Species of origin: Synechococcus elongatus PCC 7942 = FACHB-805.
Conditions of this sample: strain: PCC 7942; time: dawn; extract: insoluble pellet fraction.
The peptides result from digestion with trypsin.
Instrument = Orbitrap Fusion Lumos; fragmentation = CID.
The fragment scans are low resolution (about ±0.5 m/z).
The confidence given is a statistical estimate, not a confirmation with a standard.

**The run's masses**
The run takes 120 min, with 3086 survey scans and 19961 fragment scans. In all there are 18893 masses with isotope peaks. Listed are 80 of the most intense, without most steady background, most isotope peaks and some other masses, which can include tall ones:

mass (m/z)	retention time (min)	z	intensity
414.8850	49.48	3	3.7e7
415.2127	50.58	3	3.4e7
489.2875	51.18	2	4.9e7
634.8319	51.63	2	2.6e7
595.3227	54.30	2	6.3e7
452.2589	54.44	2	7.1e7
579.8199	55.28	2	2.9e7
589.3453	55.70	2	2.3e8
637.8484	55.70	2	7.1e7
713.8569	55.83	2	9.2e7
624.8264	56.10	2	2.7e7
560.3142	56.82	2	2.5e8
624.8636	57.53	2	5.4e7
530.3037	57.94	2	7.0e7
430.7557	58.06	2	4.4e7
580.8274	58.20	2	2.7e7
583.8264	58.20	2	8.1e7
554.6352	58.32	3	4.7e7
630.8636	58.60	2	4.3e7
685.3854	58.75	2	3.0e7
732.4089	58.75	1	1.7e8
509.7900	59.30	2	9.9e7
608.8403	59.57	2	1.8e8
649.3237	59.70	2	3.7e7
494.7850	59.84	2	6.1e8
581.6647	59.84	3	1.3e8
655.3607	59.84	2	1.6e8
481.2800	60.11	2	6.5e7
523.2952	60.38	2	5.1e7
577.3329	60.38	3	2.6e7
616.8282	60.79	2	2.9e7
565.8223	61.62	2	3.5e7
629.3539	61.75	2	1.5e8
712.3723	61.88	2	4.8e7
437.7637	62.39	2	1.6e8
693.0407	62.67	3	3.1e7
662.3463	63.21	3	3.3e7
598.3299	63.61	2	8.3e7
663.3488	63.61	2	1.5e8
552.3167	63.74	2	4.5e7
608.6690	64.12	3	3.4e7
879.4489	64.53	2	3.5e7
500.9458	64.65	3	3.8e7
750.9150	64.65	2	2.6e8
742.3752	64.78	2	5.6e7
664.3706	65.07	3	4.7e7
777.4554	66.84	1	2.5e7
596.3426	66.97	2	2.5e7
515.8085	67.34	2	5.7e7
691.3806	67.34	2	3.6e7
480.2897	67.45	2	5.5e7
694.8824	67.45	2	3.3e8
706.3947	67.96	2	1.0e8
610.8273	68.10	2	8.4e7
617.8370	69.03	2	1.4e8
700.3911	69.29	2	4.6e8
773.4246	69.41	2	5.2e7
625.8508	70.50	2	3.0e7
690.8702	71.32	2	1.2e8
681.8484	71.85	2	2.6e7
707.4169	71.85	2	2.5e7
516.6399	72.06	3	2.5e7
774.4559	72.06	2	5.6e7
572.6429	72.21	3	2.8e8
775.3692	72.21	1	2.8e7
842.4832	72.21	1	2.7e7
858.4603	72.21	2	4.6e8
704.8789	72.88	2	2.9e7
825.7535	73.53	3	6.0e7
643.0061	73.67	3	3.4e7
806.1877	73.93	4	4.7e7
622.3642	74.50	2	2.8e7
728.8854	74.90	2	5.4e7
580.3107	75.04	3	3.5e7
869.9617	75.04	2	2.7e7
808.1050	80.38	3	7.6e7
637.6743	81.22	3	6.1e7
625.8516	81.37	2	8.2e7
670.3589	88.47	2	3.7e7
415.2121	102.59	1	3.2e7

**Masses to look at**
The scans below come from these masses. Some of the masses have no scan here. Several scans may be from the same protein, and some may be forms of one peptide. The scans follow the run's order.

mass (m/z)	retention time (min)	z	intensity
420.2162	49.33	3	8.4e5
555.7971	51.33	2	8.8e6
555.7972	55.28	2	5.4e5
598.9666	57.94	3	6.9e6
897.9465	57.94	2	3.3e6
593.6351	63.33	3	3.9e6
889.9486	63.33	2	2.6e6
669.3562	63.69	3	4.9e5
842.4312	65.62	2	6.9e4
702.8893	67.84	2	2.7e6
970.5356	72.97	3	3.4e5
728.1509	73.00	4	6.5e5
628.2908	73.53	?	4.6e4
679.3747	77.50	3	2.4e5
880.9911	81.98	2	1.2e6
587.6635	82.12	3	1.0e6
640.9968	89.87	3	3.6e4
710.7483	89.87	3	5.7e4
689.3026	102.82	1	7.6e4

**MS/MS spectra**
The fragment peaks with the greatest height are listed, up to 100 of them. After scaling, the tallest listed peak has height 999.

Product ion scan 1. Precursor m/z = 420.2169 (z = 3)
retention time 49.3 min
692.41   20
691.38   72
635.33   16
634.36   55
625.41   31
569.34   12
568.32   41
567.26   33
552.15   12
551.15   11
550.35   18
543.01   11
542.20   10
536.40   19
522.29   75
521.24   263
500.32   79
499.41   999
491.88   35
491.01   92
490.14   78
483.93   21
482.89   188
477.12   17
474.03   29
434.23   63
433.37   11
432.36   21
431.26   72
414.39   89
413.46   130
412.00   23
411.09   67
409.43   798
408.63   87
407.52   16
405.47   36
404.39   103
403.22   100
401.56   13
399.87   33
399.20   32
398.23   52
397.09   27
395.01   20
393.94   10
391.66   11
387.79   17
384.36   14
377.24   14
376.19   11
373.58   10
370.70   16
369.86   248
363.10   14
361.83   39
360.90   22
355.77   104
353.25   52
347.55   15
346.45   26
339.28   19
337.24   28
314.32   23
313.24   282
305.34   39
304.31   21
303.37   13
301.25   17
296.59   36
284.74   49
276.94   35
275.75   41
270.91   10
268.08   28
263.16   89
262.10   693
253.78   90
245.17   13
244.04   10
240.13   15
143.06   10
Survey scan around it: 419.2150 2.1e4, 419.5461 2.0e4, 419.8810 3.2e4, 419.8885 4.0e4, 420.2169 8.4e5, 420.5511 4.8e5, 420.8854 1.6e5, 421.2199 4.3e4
Rank 1: (ac)-M(ox)AFIANHLQR - very likely
Protein: Plasmid replication protein (A0A140E9L9)
Annotated peaks: 369.86 = y6^2; 499.41 = y8^2 +FI; 521.24 = b4; 413.46 = b7-18^2; 522.29 = b4 isotope

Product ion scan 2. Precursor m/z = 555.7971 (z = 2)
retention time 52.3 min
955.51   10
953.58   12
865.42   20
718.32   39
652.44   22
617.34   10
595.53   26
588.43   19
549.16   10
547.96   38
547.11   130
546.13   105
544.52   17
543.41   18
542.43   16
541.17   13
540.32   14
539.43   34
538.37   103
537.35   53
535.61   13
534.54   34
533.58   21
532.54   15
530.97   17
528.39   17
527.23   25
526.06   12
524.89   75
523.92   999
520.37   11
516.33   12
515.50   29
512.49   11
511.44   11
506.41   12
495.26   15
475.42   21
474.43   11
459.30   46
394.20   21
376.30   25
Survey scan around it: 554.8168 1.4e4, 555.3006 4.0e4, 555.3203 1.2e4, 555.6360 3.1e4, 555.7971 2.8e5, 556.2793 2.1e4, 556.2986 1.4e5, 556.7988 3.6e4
Rank 1: unassigned

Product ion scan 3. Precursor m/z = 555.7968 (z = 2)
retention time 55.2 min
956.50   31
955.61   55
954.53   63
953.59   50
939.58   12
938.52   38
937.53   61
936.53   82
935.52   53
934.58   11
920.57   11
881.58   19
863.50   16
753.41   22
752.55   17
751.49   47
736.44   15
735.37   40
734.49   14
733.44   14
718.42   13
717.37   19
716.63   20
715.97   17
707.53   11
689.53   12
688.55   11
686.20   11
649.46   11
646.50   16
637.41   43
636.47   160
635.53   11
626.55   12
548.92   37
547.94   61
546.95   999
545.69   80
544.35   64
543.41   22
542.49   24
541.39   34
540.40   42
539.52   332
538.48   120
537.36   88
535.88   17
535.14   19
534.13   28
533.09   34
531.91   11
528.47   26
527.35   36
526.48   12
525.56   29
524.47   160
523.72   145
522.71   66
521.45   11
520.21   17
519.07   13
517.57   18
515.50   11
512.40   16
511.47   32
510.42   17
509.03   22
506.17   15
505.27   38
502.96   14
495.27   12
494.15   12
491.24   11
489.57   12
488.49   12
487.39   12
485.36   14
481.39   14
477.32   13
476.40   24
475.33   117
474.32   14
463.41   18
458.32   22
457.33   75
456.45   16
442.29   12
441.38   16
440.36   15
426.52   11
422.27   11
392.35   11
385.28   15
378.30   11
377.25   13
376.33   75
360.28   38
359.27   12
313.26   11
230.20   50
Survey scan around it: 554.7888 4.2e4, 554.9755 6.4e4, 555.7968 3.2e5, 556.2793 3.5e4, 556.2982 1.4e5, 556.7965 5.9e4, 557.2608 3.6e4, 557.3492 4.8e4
Rank 1: (tmt)-FC(cam)VVNSR - toss-up
Protein: Plasmid replication protein (A0A140E9L9), if the peptide is right
Annotated peaks: 376.33 = y3 +NSR; 475.33 = y4 +V; 537.36 = b2 +(tmt)-FC(cam); 636.47 = b3 +V; 735.37 = b4 +V; 936.53 = b6 +NS; 457.33 = y4-18; 546.95 = precursor-18^2; 377.25 = y3 isotope; 476.40 = y4 isotope; 637.41 = b3 isotope; 736.44 = b4 isotope; 937.53 = b6 isotope

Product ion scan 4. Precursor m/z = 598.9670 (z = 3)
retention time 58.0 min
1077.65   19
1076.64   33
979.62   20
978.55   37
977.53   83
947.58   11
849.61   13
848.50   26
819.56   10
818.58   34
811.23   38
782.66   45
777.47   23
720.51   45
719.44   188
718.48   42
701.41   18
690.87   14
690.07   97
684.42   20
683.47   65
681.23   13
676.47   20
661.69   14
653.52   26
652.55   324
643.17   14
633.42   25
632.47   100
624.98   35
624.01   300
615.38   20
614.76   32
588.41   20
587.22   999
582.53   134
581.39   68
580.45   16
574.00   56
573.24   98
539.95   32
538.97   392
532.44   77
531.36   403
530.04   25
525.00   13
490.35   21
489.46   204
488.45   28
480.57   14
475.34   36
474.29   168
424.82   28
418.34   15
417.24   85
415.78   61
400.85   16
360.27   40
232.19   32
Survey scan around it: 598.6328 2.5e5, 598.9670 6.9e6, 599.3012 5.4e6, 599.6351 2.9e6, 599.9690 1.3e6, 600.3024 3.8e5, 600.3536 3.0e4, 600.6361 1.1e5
Rank 1: (tmt)-M(ox)LGETAEVSTGGGQGR - near certain
Protein: ATPase (Synpcc7942_0260, Q31RM7)
Annotated peaks: 232.19 = y2 +GR; 417.24 = y4 +GQ; 474.29 = y5 +G; 531.36 = y6 +G; 632.47 = y7 +T; 719.44 = y8 +S; 818.58 = y9 +V; 490.35 = b2 +(tmt)-M(ox)L; 777.47 = b5 +GET; 848.50 = b6 +A; 977.53 = b7 +E; 489.46 = b7^2; 1076.64 = b8 +V; 538.97 = b8^2; 582.53 = b9^2 +S; 690.07 = b12^2 +TGG; 718.48 = b13^2 +G; 782.66 = b14^2 +Q; 573.24 = b9-18^2; 624.01 = b10-18^2; 652.55 = b11-18^2; 418.34 = y4 isotope; 475.34 = y5 isotope; 532.44 = y6 isotope; 633.42 = y7 isotope; 720.51 = y8 isotope; 819.56 = y9 isotope; 849.61 = b6 isotope; 978.55 = b7 isotope; 1077.65 = b8 isotope

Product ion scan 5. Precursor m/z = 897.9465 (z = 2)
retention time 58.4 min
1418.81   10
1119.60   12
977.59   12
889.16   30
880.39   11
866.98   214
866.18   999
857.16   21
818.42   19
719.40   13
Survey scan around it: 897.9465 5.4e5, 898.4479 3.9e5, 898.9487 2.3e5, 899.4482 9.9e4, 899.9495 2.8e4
The same neutral mass as scan 4, at another charge and at about the same time. The peaks in common include scan 4's b7, y8 and y9.
Rank 1: (tmt)-M(ox)LGETAEVSTGGGQGR - very likely
Protein: ATPase (Synpcc7942_0260, Q31RM7)
Annotated peaks: 719.40 = y8; 818.42 = y9 +V; 1119.60 = y12 +TAE; 977.59 = b7; 889.16 = precursor-18^2

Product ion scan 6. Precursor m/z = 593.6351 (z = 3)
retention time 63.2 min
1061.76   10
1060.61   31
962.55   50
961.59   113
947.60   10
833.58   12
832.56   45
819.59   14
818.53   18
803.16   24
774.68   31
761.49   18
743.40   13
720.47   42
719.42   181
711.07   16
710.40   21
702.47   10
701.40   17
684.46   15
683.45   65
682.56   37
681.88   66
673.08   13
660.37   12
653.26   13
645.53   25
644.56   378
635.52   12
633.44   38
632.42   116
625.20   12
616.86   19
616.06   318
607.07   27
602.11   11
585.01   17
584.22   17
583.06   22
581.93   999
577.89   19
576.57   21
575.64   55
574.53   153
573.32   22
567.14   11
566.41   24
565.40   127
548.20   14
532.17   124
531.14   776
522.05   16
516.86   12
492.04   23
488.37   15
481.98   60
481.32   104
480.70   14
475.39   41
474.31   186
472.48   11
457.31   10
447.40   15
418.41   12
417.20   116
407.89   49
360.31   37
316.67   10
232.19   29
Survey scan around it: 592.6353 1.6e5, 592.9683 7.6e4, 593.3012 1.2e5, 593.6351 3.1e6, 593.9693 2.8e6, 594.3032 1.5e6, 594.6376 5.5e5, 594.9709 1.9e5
Compared with scan 4, this peptide measures about 16.00 Da lighter. Shared peaks include that scan's y2, y4, y7 and y8. Shifted by that mass, divided by the ion's charge: that scan's b6 to 832.56, b7 to 961.59, b7^2 to 481.32, b8 to 1060.61, b8^2 to 531.14.
Rank 1: (tmt)-MLGETAEVSTGGGQGR - near certain
Protein: ATPase (Synpcc7942_0260, Q31RM7)
Annotated peaks: 232.19 = y2 +GR; 417.20 = y4 +GQ; 632.42 = y7 +TGG; 719.42 = y8 +S; 832.56 = b6; 961.59 = b7 +E; 481.32 = b7^2; 1060.61 = b8 +V; 531.14 = b8^2; 574.53 = b9^2 +S; 681.88 = b12^2 +TGG; 774.68 = b14^2 +GQ; 803.16 = b15^2 +G; 565.40 = b9-18^2; 616.06 = b10-18^2 or y13-18^2; 644.56 = b11-18^2 or y14-18^2; 633.44 = y7 isotope; 720.47 = y8 isotope; 833.58 = b6 isotope; 962.55 = b7 isotope; 1061.76 = b8 isotope

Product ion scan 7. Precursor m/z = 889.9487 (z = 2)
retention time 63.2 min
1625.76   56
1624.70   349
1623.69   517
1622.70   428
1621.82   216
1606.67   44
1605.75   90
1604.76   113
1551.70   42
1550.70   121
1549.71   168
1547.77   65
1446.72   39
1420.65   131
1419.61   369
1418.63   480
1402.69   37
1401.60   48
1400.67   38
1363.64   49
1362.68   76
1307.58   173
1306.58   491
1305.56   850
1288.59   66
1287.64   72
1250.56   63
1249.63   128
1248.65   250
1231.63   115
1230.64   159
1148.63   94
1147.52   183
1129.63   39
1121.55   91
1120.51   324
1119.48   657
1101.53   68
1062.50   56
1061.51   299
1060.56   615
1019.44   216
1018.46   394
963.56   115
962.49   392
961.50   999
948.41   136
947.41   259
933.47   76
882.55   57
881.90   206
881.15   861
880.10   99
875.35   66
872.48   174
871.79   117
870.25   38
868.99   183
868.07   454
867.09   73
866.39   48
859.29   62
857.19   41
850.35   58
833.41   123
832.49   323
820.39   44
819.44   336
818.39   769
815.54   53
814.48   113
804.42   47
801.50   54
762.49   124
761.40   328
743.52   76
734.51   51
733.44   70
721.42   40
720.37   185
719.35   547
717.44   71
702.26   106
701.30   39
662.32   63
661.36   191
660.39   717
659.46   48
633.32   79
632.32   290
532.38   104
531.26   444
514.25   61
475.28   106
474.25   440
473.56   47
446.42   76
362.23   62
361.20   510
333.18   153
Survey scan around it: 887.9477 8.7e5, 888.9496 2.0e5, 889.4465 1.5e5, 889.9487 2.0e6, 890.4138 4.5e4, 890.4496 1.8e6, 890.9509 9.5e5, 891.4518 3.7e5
Same neutral mass as scan 6, in a different charge state and at about the same time. The peaks in common include scan 6's b6, b7, b8, y7 and y8.
Rank 1: (tmt)-MLGETAEVSTGGGQGR - near certain
Protein: ATPase (Synpcc7942_0260, Q31RM7)
Annotated peaks: 632.32 = y7; 719.35 = y8 +S; 818.39 = y9 +V; 947.41 = y10 +E; 1018.46 = y11 +A; 1119.48 = y12 +T; 1305.56 = y14 +GE; 1418.63 = y15 +L; 361.20 = b1 +(tmt)-M; 660.39 = b4 +LGE; 761.40 = b5 +T; 832.49 = b6 +A; 961.50 = b7 +E; 1060.56 = b8 +V; 1147.52 = b9 +S; 1362.68 = b12 +TGG; 1547.77 = b14 +GQ; 1604.76 = b15 +G; 701.30 = y8-18; 702.26 = y8-17; 1101.53 = y12-18; 1400.67 = y15-18; 743.52 = b5-18; 814.48 = b6-18; 1129.63 = b9-18; 1230.64 = b10-18; 333.18 = a1; 446.42 = a2; 733.44 = a5; 804.42 = a6; 933.47 = a7; 474.25 = y5 or b2; 531.26 = y6 or b3; 1248.65 = b10 or y13; 881.15 = precursor-18^2; 362.23 = b1 isotope; 633.32 = y7 isotope; 661.36 = b4 isotope; 720.37 = y8 isotope; 762.49 = b5 isotope; 815.54 = b6-18 isotope; 819.44 = y9 isotope; 833.41 = b6 isotope; 948.41 = y10 isotope; 962.49 = b7 isotope; 1019.44 = y11 isotope; 1061.51 = b8 isotope; 1120.51 = y12 isotope; 1148.63 = b9 isotope; 1231.63 = b10-18 isotope; 1306.58 = y14 isotope; 1363.64 = b12 isotope; 1605.75 = b15 isotope

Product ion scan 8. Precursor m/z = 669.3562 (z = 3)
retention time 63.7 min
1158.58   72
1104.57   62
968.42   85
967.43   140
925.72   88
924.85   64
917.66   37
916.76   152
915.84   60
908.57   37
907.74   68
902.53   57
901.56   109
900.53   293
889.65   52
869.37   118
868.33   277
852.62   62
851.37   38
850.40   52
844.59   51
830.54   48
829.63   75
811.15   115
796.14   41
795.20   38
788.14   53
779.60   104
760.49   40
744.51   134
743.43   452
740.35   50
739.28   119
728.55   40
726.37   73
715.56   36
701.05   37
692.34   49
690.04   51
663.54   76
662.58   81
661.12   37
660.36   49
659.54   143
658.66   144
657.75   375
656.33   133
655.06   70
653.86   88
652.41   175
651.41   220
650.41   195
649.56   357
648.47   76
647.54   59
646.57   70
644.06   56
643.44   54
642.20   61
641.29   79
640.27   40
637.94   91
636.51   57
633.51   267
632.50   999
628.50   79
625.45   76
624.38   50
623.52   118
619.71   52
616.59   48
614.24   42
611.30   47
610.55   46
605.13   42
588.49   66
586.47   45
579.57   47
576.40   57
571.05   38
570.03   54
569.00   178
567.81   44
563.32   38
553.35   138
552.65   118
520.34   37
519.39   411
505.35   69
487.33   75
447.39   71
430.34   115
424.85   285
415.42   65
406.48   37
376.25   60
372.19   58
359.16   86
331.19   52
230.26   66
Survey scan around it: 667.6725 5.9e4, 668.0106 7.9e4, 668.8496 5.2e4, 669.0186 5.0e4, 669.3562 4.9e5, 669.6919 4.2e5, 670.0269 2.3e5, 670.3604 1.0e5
Rank 1: (tmt)-RLEDSVNDREFLQR - near certain
Protein: Alpha-1,4 glucan phosphorylase (Synpcc7942_0244, Q31RP3)
Annotated peaks: 563.32 = y4; 692.34 = y5 +E; 424.85 = y6^2 +R; 632.50 = y10^2; 811.15 = y13^2 +LED; 628.50 = b3 +(tmt)-RLE; 743.43 = b4 +D; 657.75 = b9^2; 569.00 = b12^3 +EFL; 916.76 = b13^2 +Q; 623.52 = y10-18^2; 744.51 = b4 isotope

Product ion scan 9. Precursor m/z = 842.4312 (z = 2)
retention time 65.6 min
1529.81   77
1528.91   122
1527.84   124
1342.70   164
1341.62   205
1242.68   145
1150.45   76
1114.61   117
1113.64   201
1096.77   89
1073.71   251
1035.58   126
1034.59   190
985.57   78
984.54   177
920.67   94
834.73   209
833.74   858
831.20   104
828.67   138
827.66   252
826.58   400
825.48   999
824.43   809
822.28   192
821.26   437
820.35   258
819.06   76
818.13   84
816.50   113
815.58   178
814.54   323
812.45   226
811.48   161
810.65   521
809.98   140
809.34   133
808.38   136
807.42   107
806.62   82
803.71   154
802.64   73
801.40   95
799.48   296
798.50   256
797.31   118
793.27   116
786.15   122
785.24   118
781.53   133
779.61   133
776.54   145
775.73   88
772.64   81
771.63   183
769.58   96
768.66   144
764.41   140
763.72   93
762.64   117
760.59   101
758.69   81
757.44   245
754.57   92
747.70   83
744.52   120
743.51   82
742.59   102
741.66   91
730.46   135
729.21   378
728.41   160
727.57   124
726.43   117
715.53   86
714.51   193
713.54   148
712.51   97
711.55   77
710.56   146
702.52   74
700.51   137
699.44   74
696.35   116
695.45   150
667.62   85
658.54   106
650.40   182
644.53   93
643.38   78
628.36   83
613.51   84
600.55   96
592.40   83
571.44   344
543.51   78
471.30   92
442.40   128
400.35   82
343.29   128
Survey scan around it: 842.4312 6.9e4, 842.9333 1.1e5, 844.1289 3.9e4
Rank 1: (tmt)-LVEEGYNPSYGAR - near certain
Protein: ATPase (Synpcc7942_0260, Q31RM7)
Annotated peaks: 650.40 = y6; 764.41 = y7 +N; 984.54 = y9 +GY; 1242.68 = y11 +EE; 1341.62 = y12 +V; 343.29 = b1 +(tmt)-L; 442.40 = b2 +V; 571.44 = b3 +E; 700.51 = b4 +E; 757.44 = b5 +G; 920.67 = b6 +Y; 1034.59 = b7 +N; 543.51 = a3; 1113.64 = y10 or b8-18; 833.74 = precursor-18^2; 985.57 = y9 isotope; 1035.58 = b7 isotope; 1342.70 = y12 isotope

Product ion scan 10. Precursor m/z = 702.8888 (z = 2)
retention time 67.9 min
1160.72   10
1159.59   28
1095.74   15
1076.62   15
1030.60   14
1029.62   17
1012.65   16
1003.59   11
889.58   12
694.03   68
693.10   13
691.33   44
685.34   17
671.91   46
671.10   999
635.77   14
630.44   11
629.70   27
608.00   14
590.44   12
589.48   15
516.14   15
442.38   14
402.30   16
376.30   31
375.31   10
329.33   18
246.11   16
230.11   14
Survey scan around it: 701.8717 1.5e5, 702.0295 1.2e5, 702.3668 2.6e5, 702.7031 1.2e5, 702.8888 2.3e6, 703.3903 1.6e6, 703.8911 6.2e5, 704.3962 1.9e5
Rank 1: (tmt)-VIM(ox)LAQEEAR - very likely
Protein: ATPase (Synpcc7942_0260, Q31RM7)
Annotated peaks: 1159.59 = b8; 1012.65 = b7-18; 694.03 = precursor-18^2; 1160.72 = b8 isotope

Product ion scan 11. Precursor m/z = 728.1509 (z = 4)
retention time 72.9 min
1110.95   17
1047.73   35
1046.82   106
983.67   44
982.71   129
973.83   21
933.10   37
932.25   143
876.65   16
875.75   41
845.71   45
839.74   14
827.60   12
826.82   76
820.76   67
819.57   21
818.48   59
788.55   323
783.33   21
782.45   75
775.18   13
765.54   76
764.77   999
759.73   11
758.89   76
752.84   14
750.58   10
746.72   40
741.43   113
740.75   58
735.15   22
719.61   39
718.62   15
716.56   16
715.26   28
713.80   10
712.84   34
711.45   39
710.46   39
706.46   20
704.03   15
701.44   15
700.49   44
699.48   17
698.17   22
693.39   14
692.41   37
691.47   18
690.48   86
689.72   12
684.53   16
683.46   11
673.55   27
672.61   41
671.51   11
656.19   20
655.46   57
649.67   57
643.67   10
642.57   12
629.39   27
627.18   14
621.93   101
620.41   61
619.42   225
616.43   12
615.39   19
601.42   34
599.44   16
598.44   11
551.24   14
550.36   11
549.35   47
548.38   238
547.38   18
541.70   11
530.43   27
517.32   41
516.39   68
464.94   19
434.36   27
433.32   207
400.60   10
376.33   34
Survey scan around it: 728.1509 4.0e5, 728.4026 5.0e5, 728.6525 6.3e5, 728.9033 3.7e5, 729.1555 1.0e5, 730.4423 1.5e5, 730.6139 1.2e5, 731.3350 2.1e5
Rank 1: (tmt)-TK(tmt)TPTLDEFGSNLTQQAADGK(tmt) - near certain
Protein: ATPase (Synpcc7942_0260, Q31RM7)
Annotated peaks: 376.33 = y1 +K(tmt); 433.32 = y2 +G; 548.38 = y3 +D; 619.42 = y4 +A; 690.48 = y5 +A; 932.25 = b13^2; 982.71 = b14^2 +T; 1046.82 = b15^2 +Q; 530.43 = y3-18; 601.42 = y4-18; 434.36 = y2 isotope; 549.35 = y3 isotope; 620.41 = y4 isotope; 691.47 = y5 isotope

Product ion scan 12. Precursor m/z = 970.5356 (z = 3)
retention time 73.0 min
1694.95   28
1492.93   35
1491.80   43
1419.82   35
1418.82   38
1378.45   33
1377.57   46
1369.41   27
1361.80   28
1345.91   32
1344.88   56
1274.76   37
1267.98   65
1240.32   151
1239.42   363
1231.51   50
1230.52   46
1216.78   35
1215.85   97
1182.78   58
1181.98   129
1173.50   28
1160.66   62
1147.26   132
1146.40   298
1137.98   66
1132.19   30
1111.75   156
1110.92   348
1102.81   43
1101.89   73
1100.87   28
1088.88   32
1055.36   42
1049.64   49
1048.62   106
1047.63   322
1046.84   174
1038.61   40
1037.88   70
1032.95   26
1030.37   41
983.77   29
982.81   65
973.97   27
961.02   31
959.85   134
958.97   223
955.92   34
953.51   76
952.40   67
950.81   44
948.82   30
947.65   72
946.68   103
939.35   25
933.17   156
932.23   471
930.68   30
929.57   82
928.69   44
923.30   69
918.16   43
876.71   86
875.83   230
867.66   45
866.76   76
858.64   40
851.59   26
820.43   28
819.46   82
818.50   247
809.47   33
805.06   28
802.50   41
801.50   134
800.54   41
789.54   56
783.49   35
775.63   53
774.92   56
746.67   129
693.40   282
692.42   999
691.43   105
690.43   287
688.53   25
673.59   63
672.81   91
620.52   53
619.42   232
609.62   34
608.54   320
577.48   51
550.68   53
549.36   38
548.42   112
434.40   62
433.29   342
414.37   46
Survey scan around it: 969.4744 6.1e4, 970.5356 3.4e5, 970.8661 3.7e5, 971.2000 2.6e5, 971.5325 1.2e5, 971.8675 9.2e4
Same neutral mass as scan 11, at another charge and at about the same time. The peaks in common include that scan's b13^2, b15^2, y2, y3, y4 and y5.
Rank 1: (tmt)-TK(tmt)TPTLDEFGSNLTQQAADGK(tmt) - near certain
Protein: ATPase (Synpcc7942_0260, Q31RM7)
Annotated peaks: 433.29 = y2 +GK(tmt); 548.42 = y3 +D; 619.42 = y4 +A; 690.43 = y5 +A; 818.50 = y6 +Q; 946.68 = y7 +Q; 1047.63 = y8 +T; 1160.66 = y9 +L; 1274.76 = y10 +N; 1361.80 = y11 +S; 1418.82 = y12 +G; 783.49 = y13^2 +F; 1694.95 = y14 +E; 688.53 = b2 +(tmt)-TK(tmt); 789.54 = b3 +T; 1100.87 = b6 +PTL; 1215.85 = b7 +D; 608.54 = b7^2; 1344.88 = b8 +E; 1491.80 = b9 +F; 746.67 = b9^2; 875.83 = b12^2 +GSN; 932.23 = b13^2 +L; 1046.84 = b15^2 +TQ; 1110.92 = b16^2 +Q; 1146.40 = b17^2 +A; 1181.98 = b18^2 +A; 1239.42 = b19^2 +D; 800.54 = y6-18; 801.50 = y6-17; 929.57 = y7-17; 858.64 = a4; 434.40 = y2 isotope; 549.36 = y3 isotope; 620.52 = y4 isotope; 691.43 = y5 isotope; 802.50 = y6-17 isotope; 819.46 = y6 isotope; 930.68 = y7-17 isotope; 947.65 = y7 isotope; 1048.62 = y8 isotope; 1216.78 = b7 isotope; 1345.91 = b8 isotope; 1419.82 = y12 isotope; 1492.93 = b9 isotope

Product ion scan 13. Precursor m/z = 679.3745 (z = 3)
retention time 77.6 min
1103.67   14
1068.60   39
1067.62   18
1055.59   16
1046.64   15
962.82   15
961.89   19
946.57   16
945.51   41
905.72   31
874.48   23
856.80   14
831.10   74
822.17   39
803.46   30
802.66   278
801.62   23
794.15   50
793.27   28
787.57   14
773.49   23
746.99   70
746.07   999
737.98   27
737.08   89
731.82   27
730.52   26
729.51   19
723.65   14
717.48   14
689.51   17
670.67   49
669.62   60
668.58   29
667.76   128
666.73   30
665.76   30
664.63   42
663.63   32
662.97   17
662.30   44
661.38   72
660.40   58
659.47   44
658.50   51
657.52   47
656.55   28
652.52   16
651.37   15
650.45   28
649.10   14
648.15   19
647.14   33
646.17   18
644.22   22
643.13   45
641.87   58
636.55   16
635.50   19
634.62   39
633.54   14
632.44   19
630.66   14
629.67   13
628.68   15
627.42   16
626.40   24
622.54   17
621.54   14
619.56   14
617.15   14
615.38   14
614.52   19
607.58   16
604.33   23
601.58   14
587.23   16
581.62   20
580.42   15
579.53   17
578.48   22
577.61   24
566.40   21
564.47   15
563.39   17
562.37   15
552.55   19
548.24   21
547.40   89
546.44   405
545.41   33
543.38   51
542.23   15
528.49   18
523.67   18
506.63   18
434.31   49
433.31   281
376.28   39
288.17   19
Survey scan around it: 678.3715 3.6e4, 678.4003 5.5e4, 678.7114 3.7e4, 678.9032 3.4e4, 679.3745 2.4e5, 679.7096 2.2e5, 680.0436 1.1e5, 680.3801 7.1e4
Rank 1: (tmt)-LN(deam)SLSEATGC(cam)NILGK(tmt) - toss-up
Protein: cysteine synthase (Synpcc7942_0171, Q31RW6), if the peptide is right
Annotated peaks: 376.28 = y1 +K(tmt); 433.31 = y2 +G; 546.44 = y3 +L; 773.49 = y5 +NI; 545.41 = b3 +(tmt)-LN(deam)S; 658.50 = b4 +L; 874.48 = b6 +SE; 945.51 = b7 +A; 746.07 = b12^2; 802.66 = b13^2 +L; 737.08 = b12-18^2; 434.31 = y2 isotope; 547.40 = y3 isotope; 946.57 = b7 isotope

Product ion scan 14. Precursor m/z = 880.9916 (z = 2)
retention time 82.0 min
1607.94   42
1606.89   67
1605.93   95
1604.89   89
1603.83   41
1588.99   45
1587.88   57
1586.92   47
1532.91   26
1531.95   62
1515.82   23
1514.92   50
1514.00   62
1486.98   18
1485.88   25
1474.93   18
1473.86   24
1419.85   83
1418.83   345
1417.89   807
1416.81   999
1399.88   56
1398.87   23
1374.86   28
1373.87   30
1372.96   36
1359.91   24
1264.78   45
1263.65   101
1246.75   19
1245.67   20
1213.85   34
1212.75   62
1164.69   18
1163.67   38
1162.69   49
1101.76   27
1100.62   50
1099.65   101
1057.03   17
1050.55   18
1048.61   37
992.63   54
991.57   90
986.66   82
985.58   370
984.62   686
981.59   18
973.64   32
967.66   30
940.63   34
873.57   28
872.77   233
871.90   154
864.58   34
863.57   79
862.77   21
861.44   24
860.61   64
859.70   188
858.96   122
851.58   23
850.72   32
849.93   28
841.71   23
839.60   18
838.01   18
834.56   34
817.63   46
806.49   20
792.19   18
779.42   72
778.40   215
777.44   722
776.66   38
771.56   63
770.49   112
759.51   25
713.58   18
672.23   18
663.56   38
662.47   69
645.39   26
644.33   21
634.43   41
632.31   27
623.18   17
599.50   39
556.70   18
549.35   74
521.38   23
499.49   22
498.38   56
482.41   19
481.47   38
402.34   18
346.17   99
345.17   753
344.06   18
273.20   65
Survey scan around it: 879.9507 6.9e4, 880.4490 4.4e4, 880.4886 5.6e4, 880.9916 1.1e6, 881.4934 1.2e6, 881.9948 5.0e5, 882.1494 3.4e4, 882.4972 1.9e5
Rank 1: (tmt)-N(deam)GFIDTIGNTPLIR - near certain
Protein: cysteine synthase (Synpcc7942_0171, Q31RW6)
Annotated peaks: 498.38 = y4; 599.50 = y5 +T; 770.49 = y7 +GN; 984.62 = y9 +TI; 1099.65 = y10 +D; 1212.75 = y11 +I; 1359.91 = y12 +F; 1416.81 = y13 +G; 345.17 = b1 +(tmt)-N(deam); 549.35 = b3 +GF; 662.47 = b4 +I; 777.44 = b5 +D; 991.57 = b7 +TI; 1048.61 = b8 +G; 1162.69 = b9 +N; 1263.65 = b10 +T; 1473.86 = b12 +PL; 1586.92 = b13 +I; 967.66 = y9-17; 1398.87 = y13-18; 1399.88 = y13-17; 644.33 = b4-18; 645.39 = b4-17; 759.51 = b5-18; 973.64 = b7-18; 1245.67 = b10-18; 521.38 = a3; 634.43 = a4; 871.90 = precursor-18^2; 499.49 = y4 isotope; 663.56 = b4 isotope; 771.56 = y7 isotope; 778.40 = b5 isotope; 985.58 = y9 isotope; 992.63 = b7 isotope; 1100.62 = y10 isotope; 1163.67 = b9 isotope; 1213.85 = y11 isotope; 1264.78 = b10 isotope; 1417.89 = y13 isotope; 1474.93 = b12 isotope; 1587.88 = b13 isotope

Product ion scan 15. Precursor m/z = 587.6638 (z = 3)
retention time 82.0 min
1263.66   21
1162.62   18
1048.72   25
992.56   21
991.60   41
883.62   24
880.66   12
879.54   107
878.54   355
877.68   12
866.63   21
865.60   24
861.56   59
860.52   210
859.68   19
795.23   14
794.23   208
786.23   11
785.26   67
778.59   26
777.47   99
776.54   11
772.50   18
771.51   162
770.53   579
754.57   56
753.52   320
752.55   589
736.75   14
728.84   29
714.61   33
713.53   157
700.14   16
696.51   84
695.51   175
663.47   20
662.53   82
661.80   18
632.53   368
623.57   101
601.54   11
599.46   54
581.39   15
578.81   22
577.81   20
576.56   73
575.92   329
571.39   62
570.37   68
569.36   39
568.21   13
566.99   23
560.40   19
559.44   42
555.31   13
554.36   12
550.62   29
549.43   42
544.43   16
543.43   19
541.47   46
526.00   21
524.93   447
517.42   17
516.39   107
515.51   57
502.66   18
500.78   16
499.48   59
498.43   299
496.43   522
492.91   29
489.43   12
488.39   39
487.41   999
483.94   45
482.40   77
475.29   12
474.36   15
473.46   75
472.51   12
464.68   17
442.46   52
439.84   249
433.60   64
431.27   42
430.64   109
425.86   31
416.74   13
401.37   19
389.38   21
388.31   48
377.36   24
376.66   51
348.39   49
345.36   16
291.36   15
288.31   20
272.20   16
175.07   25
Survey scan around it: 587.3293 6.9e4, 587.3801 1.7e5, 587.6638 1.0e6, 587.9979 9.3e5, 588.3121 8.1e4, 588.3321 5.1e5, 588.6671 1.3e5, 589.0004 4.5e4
Same neutral mass as scan 14, at another charge and at about the same time. The peaks in common include that scan's b4, b5, b7, b8, b10, y4, y5 and y7.
Rank 1: (tmt)-N(deam)GFIDTIGNTPLIR - near certain
Protein: cysteine synthase (Synpcc7942_0171, Q31RW6)
Annotated peaks: 288.31 = y2 +IR; 498.43 = y4 +PL; 599.46 = y5 +T; 713.53 = y6 +N; 770.53 = y7 +G; 883.62 = y8 +I; 442.46 = y8^2; 492.91 = y9^2 +T; 549.43 = b3 +(tmt)-N(deam)GF; 662.53 = b4 +I; 777.47 = b5 +D; 878.54 = b6 +T; 439.84 = b6^2; 991.60 = b7 +I; 496.43 = b7^2; 1048.72 = b8 +G; 524.93 = b8^2; 1263.66 = b10 +NT; 632.53 = b10^2; 794.23 = b13^2 +PLI; 695.51 = y6-18; 865.60 = y8-18; 860.52 = b6-18; 487.41 = b7-18^2; 623.57 = b10-18^2; 499.48 = y4 isotope; 663.47 = b4 isotope; 714.61 = y6 isotope; 771.51 = y7 isotope; 778.59 = b5 isotope; 879.54 = b6 isotope; 992.56 = b7 isotope

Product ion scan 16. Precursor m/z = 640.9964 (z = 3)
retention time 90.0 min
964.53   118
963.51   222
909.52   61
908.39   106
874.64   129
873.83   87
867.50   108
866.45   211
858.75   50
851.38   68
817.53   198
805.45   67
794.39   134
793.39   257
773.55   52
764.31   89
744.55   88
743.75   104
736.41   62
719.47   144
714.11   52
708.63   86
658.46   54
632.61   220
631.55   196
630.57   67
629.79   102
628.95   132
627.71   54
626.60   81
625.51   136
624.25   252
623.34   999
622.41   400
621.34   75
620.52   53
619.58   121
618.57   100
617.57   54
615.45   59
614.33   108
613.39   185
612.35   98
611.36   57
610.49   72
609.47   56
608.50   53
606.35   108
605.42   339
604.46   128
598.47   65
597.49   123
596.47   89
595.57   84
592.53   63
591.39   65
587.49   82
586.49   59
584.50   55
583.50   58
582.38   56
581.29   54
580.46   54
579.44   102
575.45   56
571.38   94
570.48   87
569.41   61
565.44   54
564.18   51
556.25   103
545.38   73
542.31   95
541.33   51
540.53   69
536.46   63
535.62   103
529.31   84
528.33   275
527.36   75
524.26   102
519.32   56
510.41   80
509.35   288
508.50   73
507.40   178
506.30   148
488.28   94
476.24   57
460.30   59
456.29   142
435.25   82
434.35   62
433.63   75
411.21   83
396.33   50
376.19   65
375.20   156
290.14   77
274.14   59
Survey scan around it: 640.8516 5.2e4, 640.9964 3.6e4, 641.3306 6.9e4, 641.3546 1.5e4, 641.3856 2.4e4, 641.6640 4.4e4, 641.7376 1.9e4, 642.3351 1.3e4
Rank 1: (tmt)-ALAAYFFGSEEAM(ox)IR - very likely
Protein: ATPase (Synpcc7942_0260, Q31RM7)
Annotated peaks: 435.25 = y3 +M(ox)IR; 506.30 = y4 +A; 764.31 = y6 +EE; 851.38 = y7 +S; 908.39 = y8 +G; 556.25 = b4; 719.47 = b5 +Y; 866.45 = b6 +F; 507.40 = b7^2 +F; 579.44 = b9^2 +GS; 708.63 = b11^2 +EE; 817.53 = b13^2 +AM(ox); 488.28 = y4-18; 396.33 = b2-18; 528.33 = y9^2 or a4; 867.50 = b6 isotope; 909.52 = y8 isotope

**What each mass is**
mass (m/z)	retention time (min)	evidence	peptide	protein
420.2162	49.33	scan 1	(ac)-M(ox)AFIANHLQR	Plasmid replication protein (A0A140E9L9)
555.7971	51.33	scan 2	not assigned	-
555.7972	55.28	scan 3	(tmt)-FC(cam)VVNSR (only a guess)	Plasmid replication protein (A0A140E9L9), if the peptide is right
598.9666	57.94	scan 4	(tmt)-M(ox)LGETAEVSTGGGQGR	ATPase (Q31RM7)
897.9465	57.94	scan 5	(tmt)-M(ox)LGETAEVSTGGGQGR	ATPase (Q31RM7)
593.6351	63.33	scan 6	(tmt)-MLGETAEVSTGGGQGR	ATPase (Q31RM7)
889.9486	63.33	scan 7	(tmt)-MLGETAEVSTGGGQGR	ATPase (Q31RM7)
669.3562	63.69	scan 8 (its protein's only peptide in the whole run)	(tmt)-RLEDSVNDREFLQR	Alpha-1,4 glucan phosphorylase (Q31RP3) (rests on one peptide)
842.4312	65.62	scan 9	(tmt)-LVEEGYNPSYGAR	ATPase (Q31RM7)
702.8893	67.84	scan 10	(tmt)-VIM(ox)LAQEEAR	ATPase (Q31RM7)
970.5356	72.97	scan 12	(tmt)-TK(tmt)TPTLDEFGSNLTQQAADGK(tmt)	ATPase (Q31RM7)
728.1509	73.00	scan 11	(tmt)-TK(tmt)TPTLDEFGSNLTQQAADGK(tmt)	ATPase (Q31RM7)
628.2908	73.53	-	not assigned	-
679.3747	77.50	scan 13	(tmt)-LN(deam)SLSEATGC(cam)NILGK(tmt) (uncertain)	cysteine synthase (Q31RW6), if the peptide is right
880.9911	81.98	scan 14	(tmt)-N(deam)GFIDTIGNTPLIR	cysteine synthase (Q31RW6)
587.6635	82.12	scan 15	(tmt)-N(deam)GFIDTIGNTPLIR	cysteine synthase (Q31RW6)
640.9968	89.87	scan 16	(tmt)-ALAAYFFGSEEAM(ox)IR	ATPase (Q31RM7)
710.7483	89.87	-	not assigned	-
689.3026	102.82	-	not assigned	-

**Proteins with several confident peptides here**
- Scans 4, 5, 6, 7, 9, 10, 11, 12 and 16: 5 peptides of ATPase (Synpcc7942_0260, Q31RM7). These scans cover residues 12-21, 141-177, 559-573 and 757-769 of its 824 residues.